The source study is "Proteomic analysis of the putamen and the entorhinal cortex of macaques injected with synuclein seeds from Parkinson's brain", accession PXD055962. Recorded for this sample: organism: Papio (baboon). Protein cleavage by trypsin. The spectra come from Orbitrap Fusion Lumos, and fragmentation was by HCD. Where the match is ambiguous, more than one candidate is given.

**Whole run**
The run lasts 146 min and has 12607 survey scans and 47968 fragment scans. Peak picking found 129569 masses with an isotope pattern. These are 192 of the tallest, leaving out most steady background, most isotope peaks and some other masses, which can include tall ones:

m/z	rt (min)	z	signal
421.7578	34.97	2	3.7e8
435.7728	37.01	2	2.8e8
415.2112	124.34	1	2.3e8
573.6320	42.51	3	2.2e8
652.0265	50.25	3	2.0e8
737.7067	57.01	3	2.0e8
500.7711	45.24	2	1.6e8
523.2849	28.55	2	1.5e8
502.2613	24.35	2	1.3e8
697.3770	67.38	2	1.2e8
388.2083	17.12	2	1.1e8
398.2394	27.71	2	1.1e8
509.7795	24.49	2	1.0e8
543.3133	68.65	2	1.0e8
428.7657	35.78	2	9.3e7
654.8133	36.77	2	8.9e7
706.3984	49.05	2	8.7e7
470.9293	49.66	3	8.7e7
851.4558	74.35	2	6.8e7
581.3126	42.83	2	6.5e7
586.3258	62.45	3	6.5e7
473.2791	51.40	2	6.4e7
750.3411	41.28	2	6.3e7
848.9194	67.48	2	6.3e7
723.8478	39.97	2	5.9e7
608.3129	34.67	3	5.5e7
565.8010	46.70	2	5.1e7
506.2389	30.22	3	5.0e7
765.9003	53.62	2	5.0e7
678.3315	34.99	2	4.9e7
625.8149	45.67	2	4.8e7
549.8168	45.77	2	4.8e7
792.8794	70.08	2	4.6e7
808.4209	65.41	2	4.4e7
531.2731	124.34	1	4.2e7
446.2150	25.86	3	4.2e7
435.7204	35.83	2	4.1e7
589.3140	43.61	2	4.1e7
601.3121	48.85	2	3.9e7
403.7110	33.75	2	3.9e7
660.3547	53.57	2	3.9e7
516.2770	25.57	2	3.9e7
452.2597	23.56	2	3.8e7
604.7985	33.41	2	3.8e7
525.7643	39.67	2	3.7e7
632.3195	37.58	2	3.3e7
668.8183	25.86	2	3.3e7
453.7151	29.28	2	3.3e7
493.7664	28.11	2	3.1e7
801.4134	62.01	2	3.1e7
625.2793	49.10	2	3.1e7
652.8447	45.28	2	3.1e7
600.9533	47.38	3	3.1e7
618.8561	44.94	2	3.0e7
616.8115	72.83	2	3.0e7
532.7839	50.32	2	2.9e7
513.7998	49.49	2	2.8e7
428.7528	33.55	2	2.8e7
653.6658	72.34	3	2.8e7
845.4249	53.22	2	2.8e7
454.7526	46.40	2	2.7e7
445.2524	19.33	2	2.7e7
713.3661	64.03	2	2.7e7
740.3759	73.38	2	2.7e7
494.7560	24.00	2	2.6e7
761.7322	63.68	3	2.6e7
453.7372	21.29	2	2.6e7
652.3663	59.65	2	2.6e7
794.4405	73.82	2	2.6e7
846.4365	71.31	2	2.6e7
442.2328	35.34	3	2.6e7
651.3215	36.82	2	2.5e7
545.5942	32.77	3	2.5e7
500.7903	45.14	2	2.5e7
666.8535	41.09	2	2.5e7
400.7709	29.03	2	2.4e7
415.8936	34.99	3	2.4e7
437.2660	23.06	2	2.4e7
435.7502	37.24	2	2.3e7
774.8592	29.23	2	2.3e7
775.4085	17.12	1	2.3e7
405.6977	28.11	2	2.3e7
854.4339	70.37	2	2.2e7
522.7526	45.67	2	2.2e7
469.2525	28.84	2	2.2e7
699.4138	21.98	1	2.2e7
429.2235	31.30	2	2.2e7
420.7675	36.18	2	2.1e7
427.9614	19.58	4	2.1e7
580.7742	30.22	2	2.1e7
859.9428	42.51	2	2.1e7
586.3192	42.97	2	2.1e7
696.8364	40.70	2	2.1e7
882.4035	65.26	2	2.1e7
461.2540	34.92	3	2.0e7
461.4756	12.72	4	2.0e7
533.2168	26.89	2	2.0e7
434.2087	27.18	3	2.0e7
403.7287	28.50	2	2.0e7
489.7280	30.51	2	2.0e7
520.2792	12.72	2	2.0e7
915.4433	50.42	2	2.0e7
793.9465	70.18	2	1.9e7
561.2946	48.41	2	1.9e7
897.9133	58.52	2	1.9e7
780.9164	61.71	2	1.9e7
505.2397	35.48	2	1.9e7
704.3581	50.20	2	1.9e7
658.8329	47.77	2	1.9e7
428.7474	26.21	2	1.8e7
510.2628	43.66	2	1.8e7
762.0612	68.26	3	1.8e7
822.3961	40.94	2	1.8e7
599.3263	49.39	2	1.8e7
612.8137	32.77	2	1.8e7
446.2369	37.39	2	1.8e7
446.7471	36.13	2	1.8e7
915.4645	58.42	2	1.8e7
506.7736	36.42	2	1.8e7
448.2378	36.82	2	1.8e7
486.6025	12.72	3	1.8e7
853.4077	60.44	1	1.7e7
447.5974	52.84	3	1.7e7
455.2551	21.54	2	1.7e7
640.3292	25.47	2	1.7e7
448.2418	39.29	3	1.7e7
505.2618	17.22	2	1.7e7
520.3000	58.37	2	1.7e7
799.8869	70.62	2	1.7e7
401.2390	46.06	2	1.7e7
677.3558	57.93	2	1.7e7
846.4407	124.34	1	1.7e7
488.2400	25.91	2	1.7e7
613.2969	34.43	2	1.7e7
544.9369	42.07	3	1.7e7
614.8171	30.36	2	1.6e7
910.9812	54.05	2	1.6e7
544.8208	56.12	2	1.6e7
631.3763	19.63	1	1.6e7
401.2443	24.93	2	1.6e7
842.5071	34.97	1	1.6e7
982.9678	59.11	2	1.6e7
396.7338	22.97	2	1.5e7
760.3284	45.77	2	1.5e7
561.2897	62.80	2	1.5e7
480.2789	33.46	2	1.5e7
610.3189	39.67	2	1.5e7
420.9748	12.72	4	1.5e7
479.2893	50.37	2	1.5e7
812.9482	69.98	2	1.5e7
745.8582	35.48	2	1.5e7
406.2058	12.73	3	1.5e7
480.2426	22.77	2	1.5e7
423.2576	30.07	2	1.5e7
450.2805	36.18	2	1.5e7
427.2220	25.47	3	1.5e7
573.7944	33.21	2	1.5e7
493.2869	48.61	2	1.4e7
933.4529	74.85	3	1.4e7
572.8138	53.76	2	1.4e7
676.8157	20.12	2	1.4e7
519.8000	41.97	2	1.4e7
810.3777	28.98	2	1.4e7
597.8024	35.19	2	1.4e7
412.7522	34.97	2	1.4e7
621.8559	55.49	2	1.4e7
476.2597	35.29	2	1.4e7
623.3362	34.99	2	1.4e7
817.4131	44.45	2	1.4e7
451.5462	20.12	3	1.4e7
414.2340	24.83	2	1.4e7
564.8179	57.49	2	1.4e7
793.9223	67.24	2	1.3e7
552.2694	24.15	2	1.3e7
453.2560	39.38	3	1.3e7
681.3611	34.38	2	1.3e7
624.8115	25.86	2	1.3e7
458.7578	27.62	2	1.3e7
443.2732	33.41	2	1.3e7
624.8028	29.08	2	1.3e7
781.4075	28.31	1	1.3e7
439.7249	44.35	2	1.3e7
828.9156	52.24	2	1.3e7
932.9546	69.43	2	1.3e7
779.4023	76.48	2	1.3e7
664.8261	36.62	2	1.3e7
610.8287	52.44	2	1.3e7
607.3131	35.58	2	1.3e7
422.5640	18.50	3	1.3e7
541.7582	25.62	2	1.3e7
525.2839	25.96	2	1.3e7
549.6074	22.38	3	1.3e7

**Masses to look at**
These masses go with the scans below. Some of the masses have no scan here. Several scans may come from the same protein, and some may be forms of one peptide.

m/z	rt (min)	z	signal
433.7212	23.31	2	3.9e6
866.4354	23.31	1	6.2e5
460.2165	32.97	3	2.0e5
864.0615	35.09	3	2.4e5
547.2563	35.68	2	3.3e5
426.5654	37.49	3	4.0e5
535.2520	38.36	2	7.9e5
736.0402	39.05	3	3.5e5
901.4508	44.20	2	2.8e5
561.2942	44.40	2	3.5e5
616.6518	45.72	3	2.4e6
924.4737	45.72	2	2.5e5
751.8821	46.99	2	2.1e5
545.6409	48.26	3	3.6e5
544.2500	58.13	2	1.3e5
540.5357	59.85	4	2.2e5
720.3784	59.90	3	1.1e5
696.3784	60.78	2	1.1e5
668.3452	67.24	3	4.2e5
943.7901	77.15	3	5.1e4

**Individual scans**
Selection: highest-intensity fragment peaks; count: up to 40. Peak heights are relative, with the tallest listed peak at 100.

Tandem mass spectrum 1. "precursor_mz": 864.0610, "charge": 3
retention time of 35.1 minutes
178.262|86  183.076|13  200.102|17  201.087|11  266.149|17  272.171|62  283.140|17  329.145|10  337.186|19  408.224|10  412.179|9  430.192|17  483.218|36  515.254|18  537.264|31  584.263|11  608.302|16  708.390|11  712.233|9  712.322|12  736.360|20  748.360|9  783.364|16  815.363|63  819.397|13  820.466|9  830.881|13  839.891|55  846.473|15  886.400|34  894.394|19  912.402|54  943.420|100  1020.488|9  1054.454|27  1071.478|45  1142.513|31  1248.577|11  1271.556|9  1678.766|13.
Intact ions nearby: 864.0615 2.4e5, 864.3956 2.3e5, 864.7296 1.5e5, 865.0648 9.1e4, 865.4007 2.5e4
Peak labels: 272.171: y2+; 515.254: y4+; 815.363: y7+; 886.400: y8+; 943.420: y9+; 1071.478: y10+; 1142.513: y11+; 1271.556: y12+; 1678.766: y17+; 839.891: y17++; 200.102: b2+; 329.145: b3+; 430.192: b4+; 584.263: b6+; 712.322: b7+; 783.364: b8+; 912.402: b9+; 1248.577: b13+; 1054.454: y10-NH3+; 830.881: y17-H2O++; 183.076: b2-NH3+; 412.179: b4-H2O+; 894.394: b9-H2O+; 201.087: internal AE; 266.149: internal PPA; 283.140: internal PGQ; 337.186: internal PPAA; 408.224: internal PPAAA; 483.218: internal PGQAE; 537.264: internal PPAAAE
Top candidate: AQETPGQAEPPAAAEAQGAGNENEPR - 0.99

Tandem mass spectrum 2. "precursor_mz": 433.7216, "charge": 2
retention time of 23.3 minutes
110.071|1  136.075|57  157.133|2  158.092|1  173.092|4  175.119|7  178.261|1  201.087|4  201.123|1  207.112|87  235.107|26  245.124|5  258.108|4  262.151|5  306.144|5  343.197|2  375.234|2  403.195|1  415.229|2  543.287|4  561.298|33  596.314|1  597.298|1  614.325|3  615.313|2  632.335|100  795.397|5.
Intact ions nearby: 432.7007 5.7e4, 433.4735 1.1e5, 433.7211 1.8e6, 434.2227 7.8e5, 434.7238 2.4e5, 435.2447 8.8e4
Peak labels: 175.119: y1+; 262.151: y2+; 375.234: y3+; 561.298: y5+; 632.335: y6+; 795.397: y7+; 235.107: b2+; 306.144: b3+; 158.092: y1-NH3+; 245.124: y2-NH3+; 415.229: y4-NH3+; 543.287: y5-H2O+; 614.325: y6-H2O+; 615.313: y6-NH3+; 207.112: a2+; 173.092: internal AE-CO; 201.087: internal AE; 201.123: internal IS; 258.108: internal AEG; 136.075: immonium Y
Top candidate: AYAEGISR - 0.99

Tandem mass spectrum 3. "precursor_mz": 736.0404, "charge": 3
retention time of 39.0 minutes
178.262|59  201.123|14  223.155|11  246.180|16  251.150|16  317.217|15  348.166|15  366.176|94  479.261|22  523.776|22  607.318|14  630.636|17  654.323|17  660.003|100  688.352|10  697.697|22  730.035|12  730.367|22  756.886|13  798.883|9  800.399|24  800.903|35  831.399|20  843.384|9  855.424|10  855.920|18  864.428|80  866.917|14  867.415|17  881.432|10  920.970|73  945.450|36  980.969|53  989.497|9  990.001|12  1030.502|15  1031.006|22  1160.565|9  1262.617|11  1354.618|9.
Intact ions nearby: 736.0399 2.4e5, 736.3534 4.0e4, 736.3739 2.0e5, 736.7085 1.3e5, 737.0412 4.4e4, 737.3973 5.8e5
Peak labels: 246.180: y2+; 317.217: y3+; 523.776: y9++; 1262.617: y11+; 688.352: y12++; 756.886: y13++; 800.399: y14++; 864.428: y15++; 920.970: y16++; 989.497: y17++; 660.003: y17+++; 697.697: y18+++; 366.176: b3+; 479.261: b4+; 607.318: b5+; 1160.565: b10+; 945.450: b16++; 980.969: b17++; 1030.502: b18++; 855.424: y15-H2O++; 855.920: y15-NH3++; 348.166: b3-H2O+; 201.123: a2+; 730.035: parent-H2O+++; 730.367: parent-NH3+++; 223.155: internal LH-CO; 251.150: internal LH; 800.903: y14++ iso1; 990.001: y17++ iso1; 1031.006: b18++ iso1
Top candidate: DLHIQSHISETRDEVEAVK - 0.99

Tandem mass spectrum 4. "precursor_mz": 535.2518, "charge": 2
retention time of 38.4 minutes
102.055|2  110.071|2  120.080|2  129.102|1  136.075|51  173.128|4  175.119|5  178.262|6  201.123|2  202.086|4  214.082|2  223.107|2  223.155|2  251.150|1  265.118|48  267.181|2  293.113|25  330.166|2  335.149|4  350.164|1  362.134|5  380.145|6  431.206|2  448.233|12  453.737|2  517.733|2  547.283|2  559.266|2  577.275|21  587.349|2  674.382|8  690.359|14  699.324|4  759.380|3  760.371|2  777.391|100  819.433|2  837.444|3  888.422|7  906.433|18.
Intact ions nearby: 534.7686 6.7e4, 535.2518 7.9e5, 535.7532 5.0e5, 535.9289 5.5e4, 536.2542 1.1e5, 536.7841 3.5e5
Peak labels: 175.119: y1+; 335.149: y2+; 448.233: y3+; 577.275: y4+; 690.359: y5+; 777.391: y6+; 906.433: y7+; 293.113: b2+; 380.145: b3+; 431.206: y3-NH3+; 559.266: y4-H2O+; 759.380: y6-H2O+; 760.371: y6-NH3+; 888.422: y7-H2O+; 362.134: b3-H2O+; 265.118: a2+; 173.128: internal SL-CO; 201.123: internal SL; 330.166: internal ESL; 102.055: immonium E; 136.075: immonium Y
Top candidate: YESLELC[Carbamidomethyl]R - 0.99

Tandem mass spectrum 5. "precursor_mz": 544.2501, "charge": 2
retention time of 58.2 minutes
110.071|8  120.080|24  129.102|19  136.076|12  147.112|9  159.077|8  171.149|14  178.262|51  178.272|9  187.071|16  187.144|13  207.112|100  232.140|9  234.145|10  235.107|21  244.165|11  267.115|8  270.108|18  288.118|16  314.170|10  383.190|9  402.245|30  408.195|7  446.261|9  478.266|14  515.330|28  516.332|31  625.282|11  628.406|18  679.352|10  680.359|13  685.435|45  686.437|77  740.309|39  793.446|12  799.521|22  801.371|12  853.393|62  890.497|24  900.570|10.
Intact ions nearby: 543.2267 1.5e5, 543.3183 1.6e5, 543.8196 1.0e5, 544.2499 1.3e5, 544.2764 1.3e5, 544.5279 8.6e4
Peak labels: 147.112: y1+; 234.145: y2+; 625.282: y5+; 740.309: y6+; 853.393: y7+; 235.107: b2+; 129.102: y1-H2O+; 207.112: a2+; 120.080: immonium F
Top candidate: SFLDDFESK - 0.99
Another precursor seems to contribute: GETLGIIGLGR (2+), giving 187.071: b2+; 232.140: y2+; 288.118: b3+; 402.245: y4+; 515.330: y5+; 685.435: y7+

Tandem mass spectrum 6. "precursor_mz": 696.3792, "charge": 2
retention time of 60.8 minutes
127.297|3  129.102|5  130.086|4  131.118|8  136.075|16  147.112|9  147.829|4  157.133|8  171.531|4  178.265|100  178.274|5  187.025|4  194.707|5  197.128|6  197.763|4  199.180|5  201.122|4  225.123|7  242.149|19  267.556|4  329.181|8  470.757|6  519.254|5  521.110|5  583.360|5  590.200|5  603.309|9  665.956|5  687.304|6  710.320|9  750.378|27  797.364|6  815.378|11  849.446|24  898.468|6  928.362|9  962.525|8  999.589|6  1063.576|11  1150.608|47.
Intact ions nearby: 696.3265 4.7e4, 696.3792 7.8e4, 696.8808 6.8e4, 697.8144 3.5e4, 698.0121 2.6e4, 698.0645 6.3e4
Peak labels: 603.309: y5+; 750.378: y6+; 849.446: y7+; 962.525: y8+; 1063.576: y9+; 1150.608: y10+; 242.149: b2+; 329.181: b3+; 225.123: b2-NH3+
Top candidate: LQSTLVFEEIGR - 0.99

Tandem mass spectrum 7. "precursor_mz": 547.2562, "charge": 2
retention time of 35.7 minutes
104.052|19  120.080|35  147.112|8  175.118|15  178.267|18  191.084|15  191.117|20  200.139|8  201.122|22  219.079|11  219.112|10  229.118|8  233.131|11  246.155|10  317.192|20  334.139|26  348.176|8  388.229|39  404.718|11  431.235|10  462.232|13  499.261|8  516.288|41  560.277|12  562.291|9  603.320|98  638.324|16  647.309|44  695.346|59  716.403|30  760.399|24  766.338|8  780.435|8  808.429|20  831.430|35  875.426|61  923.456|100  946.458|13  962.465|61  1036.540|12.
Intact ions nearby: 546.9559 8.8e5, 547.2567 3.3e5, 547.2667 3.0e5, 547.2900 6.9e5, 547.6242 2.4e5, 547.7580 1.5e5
Peak labels: 147.112: y1+; 760.399: y6+; 875.426: y7+; 962.465: y8+; 219.079: b2+; 191.084: a2+; 104.052: immonium M
Top candidate: MSDEEILEK - 0.99
Another precursor seems to contribute: FADLSEAANR (2+), giving 175.118: y1+; 219.112: b2+; 334.139: b3+; 431.235: y4+; 560.277: y5+; 647.309: y6+; 946.458: y9+

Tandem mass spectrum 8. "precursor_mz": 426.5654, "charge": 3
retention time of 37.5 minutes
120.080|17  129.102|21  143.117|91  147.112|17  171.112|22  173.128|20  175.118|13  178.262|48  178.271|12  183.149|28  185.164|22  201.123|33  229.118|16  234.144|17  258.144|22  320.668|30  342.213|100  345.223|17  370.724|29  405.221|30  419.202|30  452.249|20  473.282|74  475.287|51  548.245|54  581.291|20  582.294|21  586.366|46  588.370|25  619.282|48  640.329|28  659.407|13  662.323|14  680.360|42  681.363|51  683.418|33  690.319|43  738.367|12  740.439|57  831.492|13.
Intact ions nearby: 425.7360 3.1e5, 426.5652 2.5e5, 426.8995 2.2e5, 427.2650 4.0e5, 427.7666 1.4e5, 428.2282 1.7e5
Peak labels: 147.112: y1+; 475.287: y4+; 588.370: y5+; 659.407: y6+; 419.202: b3+; 548.245: b4+; 619.282: b5+; 690.319: b6+; 129.102: y1-H2O+; 258.144: y2-NH3+; 662.323: a6+; 120.080: immonium F
Top candidate: RFDEAALSIQK - 0.99
Another precursor seems to contribute: LGPLQVAR (2+), giving 171.112: b2+; 175.118: y1+; 345.223: y3+; 473.282: y4+; 586.366: y5+; 683.418: y6+; 740.439: y7+

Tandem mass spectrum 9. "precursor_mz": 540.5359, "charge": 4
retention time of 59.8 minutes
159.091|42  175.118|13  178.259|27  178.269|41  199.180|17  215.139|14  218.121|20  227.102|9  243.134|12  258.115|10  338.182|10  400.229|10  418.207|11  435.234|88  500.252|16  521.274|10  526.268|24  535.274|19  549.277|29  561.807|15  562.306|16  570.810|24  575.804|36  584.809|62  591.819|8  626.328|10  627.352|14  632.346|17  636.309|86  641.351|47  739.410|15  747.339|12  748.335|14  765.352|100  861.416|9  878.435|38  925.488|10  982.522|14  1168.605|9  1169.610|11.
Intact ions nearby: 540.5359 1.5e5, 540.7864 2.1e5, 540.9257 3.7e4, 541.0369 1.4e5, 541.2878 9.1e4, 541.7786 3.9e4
Peak labels: 175.118: y1+; 338.182: y2+; 435.234: y3+; 218.121: y3++; 549.277: y4+; 636.309: y5+; 765.352: y6+; 878.435: y7+; 400.229: b3+; 626.328: b5+; 739.410: b6+; 925.488: b7+; 535.274: b9++; 1168.605: b10+; 584.809: b10++; 641.351: b11++; 418.207: y3-NH3+; 747.339: y6-H2O+; 861.416: y7-NH3+; 526.268: b9-H2O++; 575.804: b10-H2O++; 632.346: b11-H2O++; 215.139: internal EL-CO; 227.102: internal PE; 243.134: internal EL; 159.091: immonium W; 1169.610: b10+ iso1
Top candidate: RKDPELWGSVLLESNPYR - 0.99

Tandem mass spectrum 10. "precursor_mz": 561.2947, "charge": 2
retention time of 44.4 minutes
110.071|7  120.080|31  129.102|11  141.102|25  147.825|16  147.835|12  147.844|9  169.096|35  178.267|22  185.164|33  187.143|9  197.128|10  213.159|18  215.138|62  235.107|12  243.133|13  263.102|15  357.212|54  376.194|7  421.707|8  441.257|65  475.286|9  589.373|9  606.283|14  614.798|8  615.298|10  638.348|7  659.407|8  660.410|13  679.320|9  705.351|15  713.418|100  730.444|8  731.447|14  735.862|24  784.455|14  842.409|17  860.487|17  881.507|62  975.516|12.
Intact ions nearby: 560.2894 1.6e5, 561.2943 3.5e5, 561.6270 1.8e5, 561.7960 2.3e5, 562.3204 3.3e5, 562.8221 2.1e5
Relative to scan 8, this peptide measures about 156.10 Da lighter. The peaks in common include scan 8's y4+ and y6+. Moved by the same mass: that scan's b3+ to 263.102 (b2+ here).
Peak labels: 475.286: y4+; 659.407: y6+; 730.444: y7+; 263.102: b2+; 129.102: y1-H2O+; 713.418: y7-NH3+; 357.212: y7-NH3++; 235.107: a2+; 120.080: immonium F
Top candidate: FDEAALSIQK - 0.90

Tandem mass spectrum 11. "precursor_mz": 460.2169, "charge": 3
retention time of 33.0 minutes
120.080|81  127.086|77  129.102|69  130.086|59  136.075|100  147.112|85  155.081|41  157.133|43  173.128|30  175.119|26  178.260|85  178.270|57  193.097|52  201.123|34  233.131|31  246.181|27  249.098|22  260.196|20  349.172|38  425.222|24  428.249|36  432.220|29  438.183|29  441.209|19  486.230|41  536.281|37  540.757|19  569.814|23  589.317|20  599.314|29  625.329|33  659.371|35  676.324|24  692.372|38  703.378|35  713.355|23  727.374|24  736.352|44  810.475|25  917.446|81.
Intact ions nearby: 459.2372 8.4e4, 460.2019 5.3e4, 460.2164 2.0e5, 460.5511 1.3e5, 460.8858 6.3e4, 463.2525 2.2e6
Peak labels: 147.112: y1+; 349.172: y3+; 486.230: y4+; 599.314: y5+; 713.355: y6+; 917.446: y8+; 540.757: y9++; 441.209: y12+++; 155.081: b2+; 129.102: y1-H2O+; 130.086: y1-NH3+; 127.086: a2+; 432.220: internal GFNL; 120.080: immonium F; 136.075: immonium Y
Top candidate: GPSGYGFNLHSDK - 0.99

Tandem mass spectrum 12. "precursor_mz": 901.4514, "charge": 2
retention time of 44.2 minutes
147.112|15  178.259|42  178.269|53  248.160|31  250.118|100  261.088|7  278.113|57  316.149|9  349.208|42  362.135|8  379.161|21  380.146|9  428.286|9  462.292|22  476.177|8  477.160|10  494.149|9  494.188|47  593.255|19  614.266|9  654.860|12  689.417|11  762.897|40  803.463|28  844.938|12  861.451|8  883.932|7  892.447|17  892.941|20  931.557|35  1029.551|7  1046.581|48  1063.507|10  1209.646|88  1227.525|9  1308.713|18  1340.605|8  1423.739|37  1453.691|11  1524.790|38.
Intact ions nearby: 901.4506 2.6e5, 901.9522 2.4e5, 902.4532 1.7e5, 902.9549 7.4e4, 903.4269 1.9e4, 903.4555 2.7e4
Peak labels: 147.112: y1+; 248.160: y2+; 349.208: y3+; 462.292: y4+; 689.417: y6+; 803.463: y7+; 931.557: y8+; 1046.581: y9+; 1209.646: y10+; 1308.713: y11+; 654.860: y11++; 1423.739: y12+; 1524.790: y13+; 762.897: y13++; 278.113: b2+; 379.161: b3+; 494.188: b4+; 593.255: b5+; 1227.525: b10+; 614.266: b10++; 1340.605: b11+; 1453.691: b12+; 1029.551: y9-NH3+; 261.088: b2-NH3+; 362.135: b3-NH3+; 476.177: b4-H2O+; 477.160: b4-NH3+; 250.118: a2+; 892.447: parent-H2O++; 892.941: parent-NH3++; 316.149: internal TDV; 380.146: internal YTD
Top candidate: NYTDVYDKNNLLTTK - 0.99

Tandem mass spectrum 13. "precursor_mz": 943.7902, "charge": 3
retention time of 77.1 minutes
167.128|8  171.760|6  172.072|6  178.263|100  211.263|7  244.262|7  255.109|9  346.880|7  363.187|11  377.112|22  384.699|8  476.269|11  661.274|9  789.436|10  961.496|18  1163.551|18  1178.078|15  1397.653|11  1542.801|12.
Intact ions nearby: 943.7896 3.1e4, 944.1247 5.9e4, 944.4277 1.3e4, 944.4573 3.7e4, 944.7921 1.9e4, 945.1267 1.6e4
Peak labels: 363.187: y3+; 476.269: y4+; 789.436: y7+; 1542.801: y14+; 1178.078: y21++; 172.072: b2+; 255.109: b3-H2O+
Top candidate: NGTTTAC[Carbamidomethyl]YFGTLHTDSSLLLAEITDK - 0.60
Another precursor seems to contribute: TC[Carbamidomethyl]DISFSDPDDLLNFK (2+), giving 377.112: b3+; 961.496: y8+; 1163.551: y10+; 1397.653: y12+

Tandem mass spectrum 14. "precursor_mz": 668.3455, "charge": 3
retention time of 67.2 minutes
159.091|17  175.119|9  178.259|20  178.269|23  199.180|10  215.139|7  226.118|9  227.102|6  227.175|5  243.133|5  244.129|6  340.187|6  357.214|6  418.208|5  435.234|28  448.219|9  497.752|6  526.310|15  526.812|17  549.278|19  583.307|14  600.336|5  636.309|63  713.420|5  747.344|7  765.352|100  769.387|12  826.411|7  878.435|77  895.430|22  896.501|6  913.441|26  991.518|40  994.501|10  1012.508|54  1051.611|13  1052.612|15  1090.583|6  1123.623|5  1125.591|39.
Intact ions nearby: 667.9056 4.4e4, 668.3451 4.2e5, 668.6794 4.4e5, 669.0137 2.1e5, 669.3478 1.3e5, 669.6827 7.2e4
Against scan 9, the neutral mass is about 156.10 Da lighter. Shared peaks include that scan's y1+, y3+, y4+, y5+, y6+ and y7+. Shifted by that mass: that scan's b3+ to 244.129 (b2+ here), b6+ to 583.307 (b5+ here), b7+ to 769.387 (b6+ here), b10+ to 1012.508 (b9+ here).
Peak labels: 175.119: y1+; 435.234: y3+; 549.278: y4+; 636.309: y5+; 765.352: y6+; 878.435: y7+; 991.518: y8+; 1090.583: y9+; 244.129: b2+; 583.307: b5+; 769.387: b6+; 826.411: b7+; 913.441: b8+; 1012.508: b9+; 1125.591: b10+; 418.208: y3-NH3+; 747.344: y6-H2O+; 226.118: b2-H2O+; 227.102: b2-NH3+; 895.430: b8-H2O+; 448.219: b8-H2O++; 994.501: b9-H2O+; 497.752: b9-H2O++; 199.180: internal LL-CO; 215.139: internal EL-CO; 227.175: internal LL; 243.133: internal EL; 340.187: internal PEL; 357.214: internal GSVL; 159.091: immonium W
Top candidate: KDPELWGSVLLESNPYR - 0.99

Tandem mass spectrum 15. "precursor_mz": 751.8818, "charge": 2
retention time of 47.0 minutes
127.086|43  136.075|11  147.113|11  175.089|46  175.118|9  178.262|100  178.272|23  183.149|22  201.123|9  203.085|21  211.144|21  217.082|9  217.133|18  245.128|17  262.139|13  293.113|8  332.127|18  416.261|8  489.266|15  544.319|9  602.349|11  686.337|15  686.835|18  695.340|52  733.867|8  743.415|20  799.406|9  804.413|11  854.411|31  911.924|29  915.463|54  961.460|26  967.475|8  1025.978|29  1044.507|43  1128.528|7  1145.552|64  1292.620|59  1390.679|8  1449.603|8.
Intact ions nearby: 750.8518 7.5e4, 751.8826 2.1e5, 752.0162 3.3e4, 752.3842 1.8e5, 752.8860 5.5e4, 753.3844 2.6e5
Peak labels: 175.118: y1+; 416.261: y3+; 544.319: y4+; 743.415: y6+; 915.463: y8+; 1044.507: y9+; 1145.552: y10+; 1292.620: y11+; 695.340: y12++; 211.144: b2+; 1128.528: y10-NH3+; 686.337: y12-H2O++; 183.149: a2+; 217.133: internal PF-CO; 245.128: internal PF; 686.835: y12-H2O++ iso1
Top candidate: LPFTEGDAQQLQR - 0.99
Another precursor seems to contribute: AMEVDERPTEQYSDIGGLDK (3+), giving 147.113: y1+; 203.085: b2+; 262.139: y2+; 332.127: b3+; 489.266: y5+; 602.349: y6+; 804.413: y8+; 967.475: y9+

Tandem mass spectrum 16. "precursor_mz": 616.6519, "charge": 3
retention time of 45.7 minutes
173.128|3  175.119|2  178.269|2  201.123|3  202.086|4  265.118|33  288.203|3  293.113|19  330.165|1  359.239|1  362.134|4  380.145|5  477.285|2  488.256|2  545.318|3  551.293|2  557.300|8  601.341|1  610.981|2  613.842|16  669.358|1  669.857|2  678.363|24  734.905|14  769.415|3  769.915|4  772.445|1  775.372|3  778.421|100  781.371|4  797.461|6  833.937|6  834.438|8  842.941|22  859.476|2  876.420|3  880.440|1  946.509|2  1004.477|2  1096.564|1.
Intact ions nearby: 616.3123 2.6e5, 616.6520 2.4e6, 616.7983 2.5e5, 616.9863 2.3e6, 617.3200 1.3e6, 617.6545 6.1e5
Against scan 4, the neutral mass is about 778.44 Da heavier. Recurring here: scan 4's b2+, b3+ and y1+.
Peak labels: 175.119: y1+; 488.256: y4+; 601.341: y5+; 797.461: y7+; 477.285: y8++; 557.300: y9++; 613.842: y10++; 678.363: y11++; 734.905: y12++; 778.421: y13++; 842.941: y14++; 293.113: b2+; 380.145: b3+; 1096.564: y9-NH3+; 669.358: y11-H2O++; 769.415: y13-H2O++; 769.915: y13-NH3++; 833.937: y14-H2O++; 362.134: b3-H2O+; 265.118: a2+; 610.981: parent-NH3+++; 173.128: internal SL-CO; 201.123: internal SL; 330.165: internal ESL; 669.857: y11-H2O++ iso1; 834.438: y14-H2O++ iso1
Top candidate: YESLELC[Carbamidomethyl]RPVLQQGR - 0.99
Another precursor seems to contribute: GNNSSNIWALR (2+), giving 288.203: y2+; 359.239: y3+; 545.318: y4+; 772.445: y6+; 859.476: y7+; 946.509: y8+

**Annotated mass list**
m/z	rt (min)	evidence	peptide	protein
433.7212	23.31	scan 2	AYAEGISR	Citrate synthase (A0A2I3LP12)
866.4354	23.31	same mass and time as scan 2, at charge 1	AYAEGISR	Citrate synthase (A0A2I3LP12)
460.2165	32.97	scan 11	GPSGYGFNLHSDK	NHERF1
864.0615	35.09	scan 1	AQETPGQAEPPAAAEAQGAGNENEPR	NHERF1
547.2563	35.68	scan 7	MSDEEILEK	PAK1
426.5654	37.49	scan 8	RFDEAALSIQK	NAPG
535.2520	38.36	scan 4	YESLELC[Carbamidomethyl]R	CLTC
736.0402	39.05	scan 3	DLHIQSHISETRDEVEAVK	GDA
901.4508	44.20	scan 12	NYTDVYDKNNLLTTK	GDA
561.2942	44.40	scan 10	FDEAALSIQK	NAPG
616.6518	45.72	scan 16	YESLELC[Carbamidomethyl]RPVLQQGR	CLTC
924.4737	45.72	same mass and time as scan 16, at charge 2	YESLELC[Carbamidomethyl]RPVLQQGR	CLTC
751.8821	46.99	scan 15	LPFTEGDAQQLQR	RAP1GAP2
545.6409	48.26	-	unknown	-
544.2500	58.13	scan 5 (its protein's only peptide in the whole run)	SFLDDFESK	WIPF2 (rests on one peptide)
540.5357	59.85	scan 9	RKDPELWGSVLLESNPYR	CLTC
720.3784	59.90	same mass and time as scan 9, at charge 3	RKDPELWGSVLLESNPYR	CLTC
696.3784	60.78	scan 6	LQSTLVFEEIGR	HSD17B4
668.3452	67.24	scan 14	KDPELWGSVLLESNPYR	CLTC
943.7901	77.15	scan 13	NGTTTAC[Carbamidomethyl]YFGTLHTDSSLLLAEITDK (uncertain)	GDA, if the peptide is right

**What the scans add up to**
- Scans 1 and 11: 2 peptides of Na(+)/H(+) exchange regulatory cofactor NHE-RF (NHERF1, A0A096NSQ7, Papio anubis). These scans cover residues 113-138 and 160-172 of its 358 residues.
- Scans 3 and 12: 2 peptides of Guanine deaminase (GDA, A0A096P1R9, Papio anubis). These scans cover residues 234-252 and 260-274 of its 472 residues. Scan 13 may belong here too.
- Scans 4, 9, 14 and 16: 4 peptides of Clathrin heavy chain (CLTC, A0A096P4W8, Papio anubis). These scans cover residues 434-448 and 954-971 of its 1679 residues.
- Scans 8 and 10: 2 peptides of Gamma-soluble NSF attachment protein (NAPG, A0A2I3M579, Papio anubis). These scans cover residues 169-179 of its 312 residues.